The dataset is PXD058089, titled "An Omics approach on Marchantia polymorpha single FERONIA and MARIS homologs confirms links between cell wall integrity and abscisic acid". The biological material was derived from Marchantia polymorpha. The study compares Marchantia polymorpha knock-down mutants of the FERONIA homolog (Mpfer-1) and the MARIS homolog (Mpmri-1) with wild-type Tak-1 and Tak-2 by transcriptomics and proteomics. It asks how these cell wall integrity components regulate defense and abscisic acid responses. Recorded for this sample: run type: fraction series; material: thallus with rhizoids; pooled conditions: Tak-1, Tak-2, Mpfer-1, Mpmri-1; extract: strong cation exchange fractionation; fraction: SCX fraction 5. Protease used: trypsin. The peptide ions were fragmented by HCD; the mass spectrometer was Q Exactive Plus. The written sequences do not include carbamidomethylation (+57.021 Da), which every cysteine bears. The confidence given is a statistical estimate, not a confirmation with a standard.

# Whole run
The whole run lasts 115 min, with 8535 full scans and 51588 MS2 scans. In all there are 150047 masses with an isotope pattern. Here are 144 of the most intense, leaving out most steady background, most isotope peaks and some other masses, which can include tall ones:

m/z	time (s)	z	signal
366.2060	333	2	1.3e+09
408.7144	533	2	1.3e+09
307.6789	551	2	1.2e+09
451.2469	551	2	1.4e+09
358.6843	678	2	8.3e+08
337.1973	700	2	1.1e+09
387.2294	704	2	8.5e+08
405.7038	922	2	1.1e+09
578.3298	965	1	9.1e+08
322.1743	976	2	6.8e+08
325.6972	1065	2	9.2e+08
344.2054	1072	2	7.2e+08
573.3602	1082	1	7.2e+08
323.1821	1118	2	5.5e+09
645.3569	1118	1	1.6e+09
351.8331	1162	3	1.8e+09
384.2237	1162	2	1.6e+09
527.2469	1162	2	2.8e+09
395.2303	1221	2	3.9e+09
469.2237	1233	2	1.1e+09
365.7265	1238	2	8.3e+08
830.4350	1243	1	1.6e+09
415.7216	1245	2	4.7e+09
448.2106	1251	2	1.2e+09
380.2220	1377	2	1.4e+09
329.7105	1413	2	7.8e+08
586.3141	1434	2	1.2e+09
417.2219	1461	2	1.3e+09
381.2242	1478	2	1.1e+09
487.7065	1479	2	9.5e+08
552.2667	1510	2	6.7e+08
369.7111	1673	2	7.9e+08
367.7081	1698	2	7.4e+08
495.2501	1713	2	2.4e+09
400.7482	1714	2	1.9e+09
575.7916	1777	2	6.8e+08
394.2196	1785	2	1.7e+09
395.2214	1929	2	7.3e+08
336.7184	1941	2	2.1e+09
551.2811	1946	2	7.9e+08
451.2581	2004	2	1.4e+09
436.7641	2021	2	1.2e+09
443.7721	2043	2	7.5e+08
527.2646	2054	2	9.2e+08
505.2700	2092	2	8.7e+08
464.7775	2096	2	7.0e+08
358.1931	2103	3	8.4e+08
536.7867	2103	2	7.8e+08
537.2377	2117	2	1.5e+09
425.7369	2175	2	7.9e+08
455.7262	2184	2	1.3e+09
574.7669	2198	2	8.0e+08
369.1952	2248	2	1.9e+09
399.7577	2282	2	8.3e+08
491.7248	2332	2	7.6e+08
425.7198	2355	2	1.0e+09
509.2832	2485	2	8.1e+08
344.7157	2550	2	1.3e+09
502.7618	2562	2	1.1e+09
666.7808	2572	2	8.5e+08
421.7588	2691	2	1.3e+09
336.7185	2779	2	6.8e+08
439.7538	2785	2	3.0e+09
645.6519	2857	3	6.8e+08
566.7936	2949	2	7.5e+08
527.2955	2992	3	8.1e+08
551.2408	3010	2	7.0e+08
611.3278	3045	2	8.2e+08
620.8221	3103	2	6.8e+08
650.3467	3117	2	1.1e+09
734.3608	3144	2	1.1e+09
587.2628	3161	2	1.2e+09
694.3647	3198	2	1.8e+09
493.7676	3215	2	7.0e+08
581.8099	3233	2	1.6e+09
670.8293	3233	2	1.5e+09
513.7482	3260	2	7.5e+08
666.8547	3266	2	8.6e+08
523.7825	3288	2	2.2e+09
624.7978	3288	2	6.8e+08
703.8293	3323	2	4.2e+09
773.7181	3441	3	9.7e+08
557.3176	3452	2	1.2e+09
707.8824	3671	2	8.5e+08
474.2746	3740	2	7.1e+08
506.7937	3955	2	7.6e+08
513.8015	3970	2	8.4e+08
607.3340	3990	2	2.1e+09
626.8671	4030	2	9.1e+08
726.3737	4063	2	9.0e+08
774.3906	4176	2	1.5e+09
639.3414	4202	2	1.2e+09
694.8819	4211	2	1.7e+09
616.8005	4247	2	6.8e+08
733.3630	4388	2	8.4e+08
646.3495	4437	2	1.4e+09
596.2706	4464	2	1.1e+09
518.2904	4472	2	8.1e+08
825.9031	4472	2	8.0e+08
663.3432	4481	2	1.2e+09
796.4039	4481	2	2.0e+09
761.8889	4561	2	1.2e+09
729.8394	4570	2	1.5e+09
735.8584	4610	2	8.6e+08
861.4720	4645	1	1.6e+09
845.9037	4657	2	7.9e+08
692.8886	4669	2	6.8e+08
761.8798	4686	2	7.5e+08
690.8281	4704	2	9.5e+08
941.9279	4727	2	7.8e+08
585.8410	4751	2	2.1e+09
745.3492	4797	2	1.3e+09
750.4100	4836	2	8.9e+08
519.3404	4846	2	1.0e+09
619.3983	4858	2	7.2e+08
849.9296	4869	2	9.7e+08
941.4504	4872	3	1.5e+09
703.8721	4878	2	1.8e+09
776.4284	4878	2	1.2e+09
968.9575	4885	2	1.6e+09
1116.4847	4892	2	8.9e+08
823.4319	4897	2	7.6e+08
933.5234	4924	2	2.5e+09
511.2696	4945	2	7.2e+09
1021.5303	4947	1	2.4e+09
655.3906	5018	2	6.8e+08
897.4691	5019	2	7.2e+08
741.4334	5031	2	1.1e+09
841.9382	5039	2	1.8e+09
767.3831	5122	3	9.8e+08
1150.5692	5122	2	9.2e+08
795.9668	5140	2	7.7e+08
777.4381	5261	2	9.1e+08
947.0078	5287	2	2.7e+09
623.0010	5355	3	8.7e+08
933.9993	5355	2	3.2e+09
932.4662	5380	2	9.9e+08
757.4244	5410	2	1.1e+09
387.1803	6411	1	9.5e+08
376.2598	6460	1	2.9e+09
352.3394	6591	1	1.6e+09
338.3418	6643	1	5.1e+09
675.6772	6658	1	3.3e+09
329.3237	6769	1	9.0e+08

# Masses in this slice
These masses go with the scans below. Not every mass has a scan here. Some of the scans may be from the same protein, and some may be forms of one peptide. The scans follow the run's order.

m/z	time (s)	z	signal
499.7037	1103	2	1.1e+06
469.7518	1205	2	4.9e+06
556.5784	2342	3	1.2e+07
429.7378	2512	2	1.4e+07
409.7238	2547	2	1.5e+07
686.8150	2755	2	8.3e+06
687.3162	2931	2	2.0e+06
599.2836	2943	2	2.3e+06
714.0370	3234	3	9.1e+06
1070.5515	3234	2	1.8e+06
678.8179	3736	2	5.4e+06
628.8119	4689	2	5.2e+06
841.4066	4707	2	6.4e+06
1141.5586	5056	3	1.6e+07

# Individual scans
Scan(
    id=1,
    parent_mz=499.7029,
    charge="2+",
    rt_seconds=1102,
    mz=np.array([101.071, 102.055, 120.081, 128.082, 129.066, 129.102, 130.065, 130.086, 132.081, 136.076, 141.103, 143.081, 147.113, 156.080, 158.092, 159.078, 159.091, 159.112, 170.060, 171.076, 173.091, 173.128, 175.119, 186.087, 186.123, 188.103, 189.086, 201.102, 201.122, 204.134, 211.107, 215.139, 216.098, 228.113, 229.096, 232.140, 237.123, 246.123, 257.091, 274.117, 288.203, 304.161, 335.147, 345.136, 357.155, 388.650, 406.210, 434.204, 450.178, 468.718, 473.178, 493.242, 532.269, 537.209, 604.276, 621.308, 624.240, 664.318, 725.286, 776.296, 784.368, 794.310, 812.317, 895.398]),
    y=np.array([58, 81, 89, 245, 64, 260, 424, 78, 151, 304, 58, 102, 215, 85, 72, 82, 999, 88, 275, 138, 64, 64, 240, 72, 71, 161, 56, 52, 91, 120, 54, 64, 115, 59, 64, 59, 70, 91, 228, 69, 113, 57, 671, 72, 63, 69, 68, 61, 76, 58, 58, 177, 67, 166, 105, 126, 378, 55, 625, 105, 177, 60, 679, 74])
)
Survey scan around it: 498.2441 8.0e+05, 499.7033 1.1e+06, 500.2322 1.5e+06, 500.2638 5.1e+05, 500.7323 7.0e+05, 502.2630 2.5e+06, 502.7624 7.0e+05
Top candidate: WSTSSDCR
Estimated confidence: very strong, 99%
Assignments:
159.091	immonium W
812.317	y7
335.147	y2
725.286	y6
624.240	y5
175.119	y1
537.209	y4
171.076	ST-18 internal
246.123	a2
450.178	y3
158.092	y1-17
274.117	b2
357.155	b3-18
794.310	y7-18
189.086	ST internal

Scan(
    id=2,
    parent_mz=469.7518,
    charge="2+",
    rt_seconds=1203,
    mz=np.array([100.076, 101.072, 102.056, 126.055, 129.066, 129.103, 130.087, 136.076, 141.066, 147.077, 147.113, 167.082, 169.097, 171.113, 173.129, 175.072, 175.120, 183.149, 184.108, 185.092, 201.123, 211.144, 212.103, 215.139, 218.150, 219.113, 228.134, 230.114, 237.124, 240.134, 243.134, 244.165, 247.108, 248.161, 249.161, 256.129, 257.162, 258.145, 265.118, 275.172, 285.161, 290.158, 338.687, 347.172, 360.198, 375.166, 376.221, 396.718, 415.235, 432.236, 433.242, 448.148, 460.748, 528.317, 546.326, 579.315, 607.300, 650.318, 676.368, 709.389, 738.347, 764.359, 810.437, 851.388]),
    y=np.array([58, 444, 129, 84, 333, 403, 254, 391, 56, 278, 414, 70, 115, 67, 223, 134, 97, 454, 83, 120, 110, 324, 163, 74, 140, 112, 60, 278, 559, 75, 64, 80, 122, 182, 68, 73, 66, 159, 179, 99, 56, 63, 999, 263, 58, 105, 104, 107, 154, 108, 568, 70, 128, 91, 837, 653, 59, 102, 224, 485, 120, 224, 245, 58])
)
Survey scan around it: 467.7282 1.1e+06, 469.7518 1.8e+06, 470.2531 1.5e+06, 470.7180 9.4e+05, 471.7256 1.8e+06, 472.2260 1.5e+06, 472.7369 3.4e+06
Top candidate: GATYLGTQK
Estimated confidence: very strong, 99%
Assignments:
546.326	y5
433.242	y4
237.124	TY-28 internal
709.389	y6
101.072	a2
147.113	y1
129.103	y1-18
136.076	immonium Y
129.066	b2
230.114	b3
130.087	y1-17
810.437	y7
265.118	TY internal
212.103	b3-18
258.145	y2-17
415.235	y4-18
460.748	p-18^2
247.108	TY-18 internal
432.236	y8-18^2
396.718	y7-18^2
375.166	b4-18
376.221	y3
275.172	y2
528.317	y5-18
171.113	LG internal
257.162	y2-18

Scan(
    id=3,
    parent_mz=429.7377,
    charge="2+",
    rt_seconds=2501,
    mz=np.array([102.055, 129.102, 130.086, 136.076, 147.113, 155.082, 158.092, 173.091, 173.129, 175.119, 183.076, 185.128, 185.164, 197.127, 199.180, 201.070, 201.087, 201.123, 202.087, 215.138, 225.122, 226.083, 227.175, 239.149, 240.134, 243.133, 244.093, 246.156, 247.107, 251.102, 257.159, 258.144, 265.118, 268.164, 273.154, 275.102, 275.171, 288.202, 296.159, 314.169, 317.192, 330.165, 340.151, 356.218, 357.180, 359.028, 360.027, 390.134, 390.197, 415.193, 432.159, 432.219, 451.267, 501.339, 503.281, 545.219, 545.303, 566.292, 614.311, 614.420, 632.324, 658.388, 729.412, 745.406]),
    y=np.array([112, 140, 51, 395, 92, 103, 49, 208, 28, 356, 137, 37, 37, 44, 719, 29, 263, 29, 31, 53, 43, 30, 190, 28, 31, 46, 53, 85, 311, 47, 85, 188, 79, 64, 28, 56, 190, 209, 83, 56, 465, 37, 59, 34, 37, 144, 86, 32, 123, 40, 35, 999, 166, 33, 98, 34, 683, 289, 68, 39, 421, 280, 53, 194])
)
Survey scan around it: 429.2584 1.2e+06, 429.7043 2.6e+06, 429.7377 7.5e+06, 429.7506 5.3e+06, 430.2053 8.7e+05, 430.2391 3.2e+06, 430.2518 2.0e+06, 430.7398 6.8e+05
Top candidate: EALLDAAR
Estimated confidence: very strong, 99%
Assignments:
432.219	y4
199.180	LL-28 internal
545.303	y5
317.192	y3
175.119	y1
658.388	y6
201.087	b2
173.091	a2
227.175	LL internal
183.076	b2-18
102.055	a1
246.156	y2
296.159	b3-18
314.169	b3
158.092	y1-17
415.193	y4-17
185.128	AL internal
273.154	y5^2

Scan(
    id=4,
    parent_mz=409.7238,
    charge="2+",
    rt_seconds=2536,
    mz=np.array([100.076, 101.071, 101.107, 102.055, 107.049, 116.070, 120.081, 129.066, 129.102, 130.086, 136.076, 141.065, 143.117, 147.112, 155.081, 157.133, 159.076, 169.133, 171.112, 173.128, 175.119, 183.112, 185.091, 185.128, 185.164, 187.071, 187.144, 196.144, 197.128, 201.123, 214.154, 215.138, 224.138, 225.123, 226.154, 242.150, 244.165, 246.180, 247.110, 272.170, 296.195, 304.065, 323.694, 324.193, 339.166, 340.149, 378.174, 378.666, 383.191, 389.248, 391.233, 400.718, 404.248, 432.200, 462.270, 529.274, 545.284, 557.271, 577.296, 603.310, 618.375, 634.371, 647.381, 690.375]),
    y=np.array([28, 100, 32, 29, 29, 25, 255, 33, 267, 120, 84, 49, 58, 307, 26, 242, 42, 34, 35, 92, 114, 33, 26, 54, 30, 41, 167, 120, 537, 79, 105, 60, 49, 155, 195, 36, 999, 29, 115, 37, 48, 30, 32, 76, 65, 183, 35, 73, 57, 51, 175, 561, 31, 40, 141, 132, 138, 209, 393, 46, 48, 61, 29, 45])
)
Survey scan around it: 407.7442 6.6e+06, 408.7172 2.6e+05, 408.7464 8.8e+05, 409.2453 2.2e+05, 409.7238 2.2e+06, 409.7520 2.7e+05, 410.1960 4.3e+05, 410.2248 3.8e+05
Top candidate: QLDAFPK
Estimated confidence: very strong, 99%
Assignments:
244.165	y2
400.718	p-18^2
577.296	y5
147.112	y1
129.102	y1-18
120.081	immonium F
557.271	b5-18
226.154	y2-18
340.149	b3-17
391.233	y3
225.123	b2-17
462.270	y4
130.086	y1-17
214.154	a2
101.071	a1
339.166	b3-18
224.138	b2-18
690.375	y6
159.076	DA-28 internal
187.071	DA internal
242.150	b2
101.107	immonium K

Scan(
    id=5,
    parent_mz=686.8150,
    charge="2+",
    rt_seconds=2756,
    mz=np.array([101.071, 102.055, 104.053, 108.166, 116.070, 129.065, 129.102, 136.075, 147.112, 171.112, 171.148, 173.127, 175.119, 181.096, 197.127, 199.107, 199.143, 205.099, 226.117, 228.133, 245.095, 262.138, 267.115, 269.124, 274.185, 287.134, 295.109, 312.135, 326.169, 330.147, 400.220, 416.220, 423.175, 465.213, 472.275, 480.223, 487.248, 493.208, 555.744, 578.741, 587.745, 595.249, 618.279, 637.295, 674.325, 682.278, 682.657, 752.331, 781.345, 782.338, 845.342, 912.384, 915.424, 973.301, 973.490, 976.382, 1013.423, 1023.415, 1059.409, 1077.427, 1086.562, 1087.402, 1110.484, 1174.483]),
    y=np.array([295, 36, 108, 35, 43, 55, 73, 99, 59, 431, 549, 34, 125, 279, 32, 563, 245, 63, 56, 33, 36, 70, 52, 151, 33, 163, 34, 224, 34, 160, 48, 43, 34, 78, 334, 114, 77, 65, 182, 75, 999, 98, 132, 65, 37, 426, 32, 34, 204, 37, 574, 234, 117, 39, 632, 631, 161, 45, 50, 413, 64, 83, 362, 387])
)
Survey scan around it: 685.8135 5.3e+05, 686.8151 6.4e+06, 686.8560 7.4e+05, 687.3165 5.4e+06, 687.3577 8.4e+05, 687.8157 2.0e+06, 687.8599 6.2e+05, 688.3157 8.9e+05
Top candidate: VVPTMYSDM[Oxidation]TGR
Estimated confidence: very strong, 99%
Assignments:
587.745	y10^2
976.382	y8
845.342	y7
199.107	PT internal
171.148	a2
171.112	PT-28 internal
682.278	y6
1077.427	y9
1174.483	y10
1110.484	y10-64
181.096	PT-18 internal
199.143	b2
912.384	y8-64
312.135	PTM-18 internal
781.345	y7-64
555.744	y10-64^2
330.147	PTM internal
618.279	y6-64
175.119	y1
480.223	y4
104.053	immonium M
136.075	immonium Y
595.249	y5
578.741	y10-18^2
493.208	PTMY internal
267.115	MY-28 internal
1059.409	y9-18
416.220	y4-64
295.109	MY internal
423.175	y7^2
197.127	VP internal

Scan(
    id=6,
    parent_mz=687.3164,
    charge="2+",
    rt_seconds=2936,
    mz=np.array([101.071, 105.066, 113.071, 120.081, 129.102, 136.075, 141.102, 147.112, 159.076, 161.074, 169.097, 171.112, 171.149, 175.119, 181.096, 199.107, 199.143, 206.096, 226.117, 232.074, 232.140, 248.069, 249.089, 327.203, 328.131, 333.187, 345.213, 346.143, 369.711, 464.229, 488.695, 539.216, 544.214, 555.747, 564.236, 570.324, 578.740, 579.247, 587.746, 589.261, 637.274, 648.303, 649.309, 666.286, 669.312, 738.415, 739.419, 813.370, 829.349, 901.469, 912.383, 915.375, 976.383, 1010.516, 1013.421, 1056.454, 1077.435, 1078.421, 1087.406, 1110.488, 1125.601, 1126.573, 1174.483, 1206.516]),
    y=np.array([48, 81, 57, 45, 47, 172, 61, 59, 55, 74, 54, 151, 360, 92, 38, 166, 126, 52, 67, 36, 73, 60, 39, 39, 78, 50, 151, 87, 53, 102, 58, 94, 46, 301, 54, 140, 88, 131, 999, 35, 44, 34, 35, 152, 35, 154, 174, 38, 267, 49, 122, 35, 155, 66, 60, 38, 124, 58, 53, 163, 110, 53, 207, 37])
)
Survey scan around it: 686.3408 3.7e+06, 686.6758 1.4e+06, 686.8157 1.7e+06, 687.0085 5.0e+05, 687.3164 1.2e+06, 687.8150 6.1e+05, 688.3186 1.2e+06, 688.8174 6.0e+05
Top candidate: VVPTM[Oxidation]YSDMTGR selected as M+1
Estimated confidence: very strong, 99%
Assignments:
587.746	y10^2
171.149	a2
555.747	y10-64^2
829.349	y7
1174.483	y10
136.075	immonium Y
199.107	PT internal
1110.488	y10-64
976.383	y8
666.286	y6
171.112	PT-28 internal
579.247	y5
199.143	b2
1077.435	y9
912.383	y8-64
464.229	y4
539.216	y9^2
175.119	y1
578.740	y10-18^2
346.143	PTM[Oxidation] internal
328.131	PTM[Oxidation]-18 internal
232.140	y2
488.695	y8^2
159.076	TG internal
333.187	y3
637.274	y11^2
249.089	TM[Oxidation] internal
181.096	PT-18 internal

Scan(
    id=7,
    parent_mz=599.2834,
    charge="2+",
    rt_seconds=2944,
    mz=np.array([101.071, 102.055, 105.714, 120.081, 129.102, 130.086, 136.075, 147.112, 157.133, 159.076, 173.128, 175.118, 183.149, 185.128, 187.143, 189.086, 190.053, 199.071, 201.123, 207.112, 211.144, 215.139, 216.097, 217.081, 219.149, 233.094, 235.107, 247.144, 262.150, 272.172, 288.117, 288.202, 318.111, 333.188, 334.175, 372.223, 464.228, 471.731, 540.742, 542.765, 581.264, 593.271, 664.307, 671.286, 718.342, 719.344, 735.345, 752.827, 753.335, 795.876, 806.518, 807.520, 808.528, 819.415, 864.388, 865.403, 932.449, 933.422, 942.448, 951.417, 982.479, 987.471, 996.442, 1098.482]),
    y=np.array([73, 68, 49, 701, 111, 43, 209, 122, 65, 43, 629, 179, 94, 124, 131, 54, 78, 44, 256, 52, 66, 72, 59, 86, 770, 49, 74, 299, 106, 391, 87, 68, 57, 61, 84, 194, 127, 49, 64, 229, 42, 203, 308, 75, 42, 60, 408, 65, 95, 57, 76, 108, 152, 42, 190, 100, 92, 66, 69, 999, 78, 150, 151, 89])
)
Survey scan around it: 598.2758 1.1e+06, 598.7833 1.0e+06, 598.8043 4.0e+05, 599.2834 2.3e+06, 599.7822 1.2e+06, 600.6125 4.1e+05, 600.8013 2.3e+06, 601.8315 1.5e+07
Top candidate: VFSEAAEMASR
Estimated confidence: very strong, 99%
Assignments:
951.417	y9
219.149	a2
120.081	immonium F
735.345	y7
664.307	y6
247.144	b2
593.271	y5
864.388	y8
175.118	y1
464.228	y4
262.150	y2
1098.482	y10
288.117	SEA internal
217.081	SE internal
334.175	b3
235.107	FS internal
102.055	immonium E
540.742	y10-18^2
333.188	y3
189.086	SE-28 internal
207.112	FS-28 internal
199.071	SE-18 internal
159.076	AS internal

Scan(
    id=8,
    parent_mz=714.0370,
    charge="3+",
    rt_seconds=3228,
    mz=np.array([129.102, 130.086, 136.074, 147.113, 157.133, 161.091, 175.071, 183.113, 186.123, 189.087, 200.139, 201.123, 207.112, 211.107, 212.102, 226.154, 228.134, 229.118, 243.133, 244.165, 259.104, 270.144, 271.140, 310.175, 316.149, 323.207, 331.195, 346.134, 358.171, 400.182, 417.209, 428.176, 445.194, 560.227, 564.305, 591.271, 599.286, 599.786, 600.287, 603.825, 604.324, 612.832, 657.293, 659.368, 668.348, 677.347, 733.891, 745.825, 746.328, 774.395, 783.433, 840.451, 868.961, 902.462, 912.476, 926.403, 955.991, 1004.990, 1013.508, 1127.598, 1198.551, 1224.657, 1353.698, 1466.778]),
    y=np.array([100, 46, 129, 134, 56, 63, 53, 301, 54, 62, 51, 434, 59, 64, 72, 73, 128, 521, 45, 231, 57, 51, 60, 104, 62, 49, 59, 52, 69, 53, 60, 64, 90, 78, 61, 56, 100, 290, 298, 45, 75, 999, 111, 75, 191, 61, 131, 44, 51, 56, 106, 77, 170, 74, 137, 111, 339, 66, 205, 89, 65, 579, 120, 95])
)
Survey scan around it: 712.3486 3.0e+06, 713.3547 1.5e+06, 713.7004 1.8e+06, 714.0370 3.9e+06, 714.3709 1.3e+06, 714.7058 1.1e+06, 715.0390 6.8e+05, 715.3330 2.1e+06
Top candidate: LDSSGNVIEPPKQDTINSPK selected as M+1
Estimated confidence: very strong, 99%
Assignments:
612.832	y11^2
1224.657	y11
229.118	b2
201.123	a2
955.991	y18^2
244.165	y2
1013.508	y19^2
668.348	y12-18^2
868.961	y16^2
912.476	y17^2
147.113	y1
733.891	y13^2
228.134	IN internal
1353.698	y12
783.433	y14^2
129.102	y1-18
1466.778	y13
1127.598	y10
840.451	y15^2
604.324	y11-17^2
659.368	y6
902.462	y8
226.154	y2-18
358.171	SGNV internal
1004.990	y19-17^2
211.107	b2-18
316.149	b3
564.305	y10^2
677.347	y12^2
271.140	GNV internal
331.195	y3
259.104	SGN internal
774.395	y7
175.071	SS internal
346.134	SSGN internal
200.139	IN-28 internal
323.207	PPK internal
130.086	y1-17
243.133	IE internal
603.825	y11-18^2

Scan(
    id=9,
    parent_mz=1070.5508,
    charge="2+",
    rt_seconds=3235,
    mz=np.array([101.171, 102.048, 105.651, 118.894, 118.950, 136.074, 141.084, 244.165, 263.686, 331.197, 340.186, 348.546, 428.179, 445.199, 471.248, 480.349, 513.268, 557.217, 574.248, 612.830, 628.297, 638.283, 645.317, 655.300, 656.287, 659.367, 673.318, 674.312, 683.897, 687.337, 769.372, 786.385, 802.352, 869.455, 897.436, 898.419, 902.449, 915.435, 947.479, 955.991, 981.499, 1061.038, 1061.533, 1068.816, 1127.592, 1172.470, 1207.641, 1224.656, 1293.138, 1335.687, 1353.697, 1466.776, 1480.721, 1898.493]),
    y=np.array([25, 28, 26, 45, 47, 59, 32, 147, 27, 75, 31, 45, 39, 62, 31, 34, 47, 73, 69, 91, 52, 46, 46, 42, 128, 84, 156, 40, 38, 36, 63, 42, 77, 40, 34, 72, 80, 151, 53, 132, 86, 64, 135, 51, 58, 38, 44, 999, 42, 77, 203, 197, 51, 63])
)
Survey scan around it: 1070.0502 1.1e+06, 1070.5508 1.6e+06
Top candidate: LDSSGNVIEPPKQDTINSPK selected as M+1
Estimated confidence: very strong, 99%
Assignments:
1224.656	y11
1353.697	y12
1466.776	y13
673.318	b7
915.435	b9
244.165	y2
1061.533	p-17^2
955.991	y18^2
656.287	b7-17
612.830	y11^2
659.367	y6
902.449	y8
1335.687	y12-18
331.197	y3
557.217	b6-17
898.419	b9-17
574.248	b6
1061.038	p-18^2
769.372	b8-17
1127.592	y10
947.479	y18-17^2
1480.721	b14
645.317	a7
1207.641	y11-17
786.385	b8
655.300	b7-18
897.436	b9-18
340.186	IEP internal

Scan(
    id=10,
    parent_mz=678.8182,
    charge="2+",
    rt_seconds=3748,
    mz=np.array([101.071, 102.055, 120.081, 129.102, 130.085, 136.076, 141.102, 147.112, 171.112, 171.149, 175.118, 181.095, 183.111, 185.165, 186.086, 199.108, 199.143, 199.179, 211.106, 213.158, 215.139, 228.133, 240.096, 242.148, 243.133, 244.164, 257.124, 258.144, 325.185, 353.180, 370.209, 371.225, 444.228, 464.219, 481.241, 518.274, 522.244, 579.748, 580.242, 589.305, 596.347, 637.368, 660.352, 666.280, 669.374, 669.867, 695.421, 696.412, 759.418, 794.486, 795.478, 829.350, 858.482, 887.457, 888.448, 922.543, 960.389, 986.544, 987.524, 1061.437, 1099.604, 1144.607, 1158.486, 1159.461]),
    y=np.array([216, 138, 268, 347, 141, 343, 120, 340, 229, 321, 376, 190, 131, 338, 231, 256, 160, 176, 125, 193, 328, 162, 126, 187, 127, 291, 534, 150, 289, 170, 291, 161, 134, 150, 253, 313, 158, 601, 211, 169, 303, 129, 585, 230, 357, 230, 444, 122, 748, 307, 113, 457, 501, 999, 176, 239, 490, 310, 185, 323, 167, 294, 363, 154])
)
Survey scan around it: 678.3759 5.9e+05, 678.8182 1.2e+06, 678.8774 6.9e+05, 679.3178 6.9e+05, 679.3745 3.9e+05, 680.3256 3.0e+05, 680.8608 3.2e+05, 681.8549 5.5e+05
Against scan 5, the neutral mass is about 15.99 Da lighter. Shared peaks include scan 5's b2 and y1. Moved by the same mass: scan 5's y6 to 666.280, y7 to 829.350, y8 to 960.389, y9 to 1061.437, y10 to 1158.486.
Top candidate: VVPTMYSDMTGR
Estimated confidence: very strong, 99%
Assignments:
579.748	y10^2
960.389	y8
829.350	y7
175.118	y1
1158.486	y10
136.076	immonium Y
1061.437	y9
171.149	a2
666.280	y6
580.242	PTMYS internal
199.143	b2
Probably mixed in: QGALQVVAAPM[Oxidation]VR, charge 2, m/z 678.38; its peaks: b2 186.086, b3 257.124, b4 370.209, y4 518.274, y6 660.352, y7 759.418, y8 858.482, y9 986.544

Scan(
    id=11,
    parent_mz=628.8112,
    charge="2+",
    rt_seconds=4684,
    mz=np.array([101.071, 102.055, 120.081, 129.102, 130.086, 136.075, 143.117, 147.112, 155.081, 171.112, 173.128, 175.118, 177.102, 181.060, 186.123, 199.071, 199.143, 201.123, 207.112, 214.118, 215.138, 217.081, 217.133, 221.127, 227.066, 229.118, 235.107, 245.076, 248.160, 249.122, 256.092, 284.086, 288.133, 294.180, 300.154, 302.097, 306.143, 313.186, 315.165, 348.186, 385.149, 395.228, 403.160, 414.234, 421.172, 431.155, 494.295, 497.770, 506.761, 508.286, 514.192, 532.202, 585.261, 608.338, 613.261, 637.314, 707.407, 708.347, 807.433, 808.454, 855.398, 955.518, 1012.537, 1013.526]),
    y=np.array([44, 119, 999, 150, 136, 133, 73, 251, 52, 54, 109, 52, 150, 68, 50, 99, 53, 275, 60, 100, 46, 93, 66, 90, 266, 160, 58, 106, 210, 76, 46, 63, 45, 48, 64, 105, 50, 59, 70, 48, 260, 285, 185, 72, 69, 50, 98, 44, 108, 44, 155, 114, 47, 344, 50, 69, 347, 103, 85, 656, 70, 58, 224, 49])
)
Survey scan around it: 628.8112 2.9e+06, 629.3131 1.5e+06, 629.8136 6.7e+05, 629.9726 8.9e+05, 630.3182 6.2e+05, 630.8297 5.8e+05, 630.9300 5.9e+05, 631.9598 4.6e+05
Top candidate: EDGFTVNVFTK
Estimated confidence: very strong, 99%
Assignments:
120.081	immonium F
808.454	y7
707.407	y6
608.338	y5
395.228	y3
201.123	TV internal
227.066	b2-18
147.112	y1
1012.537	y9
248.160	y2
129.102	y1-18
130.086	y1-17
102.055	a1
532.202	b5-18
173.128	TV-28 internal
245.076	b2
302.097	b3
214.118	VN internal
494.295	y4
217.081	a2
221.127	FT-28 internal
249.122	FT internal
414.234	TVNV internal
315.165	TVN internal
421.172	DGFT internal
284.086	b3-18
313.186	VNV internal
955.518	y8
431.155	b4-18
306.143	GFT internal
186.123	VN-28 internal
288.133	GFT-18 internal
497.770	y9-18^2

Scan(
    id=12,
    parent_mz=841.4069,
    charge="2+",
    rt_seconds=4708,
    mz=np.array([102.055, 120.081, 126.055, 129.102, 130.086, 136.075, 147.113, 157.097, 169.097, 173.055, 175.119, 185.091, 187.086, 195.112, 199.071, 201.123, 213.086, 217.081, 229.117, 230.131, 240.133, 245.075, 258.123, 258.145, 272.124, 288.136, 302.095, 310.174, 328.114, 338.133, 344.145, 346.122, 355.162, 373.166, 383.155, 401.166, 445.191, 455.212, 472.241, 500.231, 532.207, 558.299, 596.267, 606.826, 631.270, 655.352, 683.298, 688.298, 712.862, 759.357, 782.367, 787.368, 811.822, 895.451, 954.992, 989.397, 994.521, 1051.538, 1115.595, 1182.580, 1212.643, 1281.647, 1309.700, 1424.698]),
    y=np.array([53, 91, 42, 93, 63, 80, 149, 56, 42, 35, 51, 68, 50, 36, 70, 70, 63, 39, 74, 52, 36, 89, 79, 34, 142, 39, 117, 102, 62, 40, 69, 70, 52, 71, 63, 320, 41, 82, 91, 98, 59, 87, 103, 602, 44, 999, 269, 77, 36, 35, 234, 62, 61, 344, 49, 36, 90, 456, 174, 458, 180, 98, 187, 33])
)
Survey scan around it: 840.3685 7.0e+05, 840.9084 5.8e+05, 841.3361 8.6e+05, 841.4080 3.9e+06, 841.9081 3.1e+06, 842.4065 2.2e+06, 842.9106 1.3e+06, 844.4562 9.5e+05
Top candidate: VGDEVMGVIVSGNDYK
Estimated confidence: very strong, 99%
Assignments:
1182.580	y11
1051.538	y10
895.451	y8
401.166	b4
683.298	y6
782.367	y7
147.113	y1
272.124	b3
302.095	GDE internal
596.267	y5
310.174	y2
500.231	b5
1281.647	y12
129.102	a2
472.241	a5
994.521	y9
245.075	DE internal
136.075	immonium Y
688.298	b7
229.117	EV internal
201.123	EV-28 internal
344.145	DEV internal
130.086	y1-17
383.155	b4-18
787.368	b8
157.097	b2
102.055	immonium E
631.270	b6
288.136	VMG internal
217.081	DE-28 internal
173.055	GD internal

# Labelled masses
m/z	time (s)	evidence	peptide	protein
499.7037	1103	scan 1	WSTSSDCR	Uncharacterized protein (A0AAF6B0Q8)
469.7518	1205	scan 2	GATYLGTQK	Uncharacterized protein (A0AAF6B0Q8)
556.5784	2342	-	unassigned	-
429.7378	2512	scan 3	EALLDAAR	DUF4336 domain-containing protein (A0A176WFN8)
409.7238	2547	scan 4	QLDAFPK	Endoplasmic reticulum vesicle transporter C-terminal domain-containing protein (A0A176WFT5)
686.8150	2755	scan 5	VVPTMYSDM[Oxidation]TGR	Endoplasmic reticulum vesicle transporter C-terminal domain-containing protein (A0A176WFT5)
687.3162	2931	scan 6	VVPTM[Oxidation]YSDMTGR selected as M+1	Endoplasmic reticulum vesicle transporter C-terminal domain-containing protein (A0A176WFT5)
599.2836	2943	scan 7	VFSEAAEMASR	S1 motif domain-containing protein (A0A176VXB8)
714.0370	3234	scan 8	LDSSGNVIEPPKQDTINSPK selected as M+1	Endoplasmic reticulum vesicle transporter C-terminal domain-containing protein (A0A176WFT5)
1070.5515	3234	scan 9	LDSSGNVIEPPKQDTINSPK selected as M+1	Endoplasmic reticulum vesicle transporter C-terminal domain-containing protein (A0A176WFT5)
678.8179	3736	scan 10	VVPTMYSDMTGR	Endoplasmic reticulum vesicle transporter C-terminal domain-containing protein (A0A176WFT5)
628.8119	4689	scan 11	EDGFTVNVFTK	Uncharacterized protein (A0AAF6B0Q8)
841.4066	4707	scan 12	VGDEVMGVIVSGNDYK	S1 motif domain-containing protein (A0A176VXB8)
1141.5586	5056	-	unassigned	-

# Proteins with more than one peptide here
- Scans 1, 2 and 11: 3 peptides of Uncharacterized protein (Mp_3g14420, A0AAF6B0Q8). These scans cover residues 92-99 and 115-134 of its 217 residues.
- Scans 4, 5, 6, 8, 9 and 10: 3 peptides of Endoplasmic reticulum vesicle transporter C-terminal domain-containing protein (AXG93_2018s1530, A0A176WFT5). These scans cover residues 9-15, 108-127 and 286-297 of its 386 residues.
- Scans 7 and 12: 2 peptides of S1 motif domain-containing protein (AXG93_4620s2220, A0A176VXB8). These scans cover residues 269-284 and 558-568 of its 617 residues.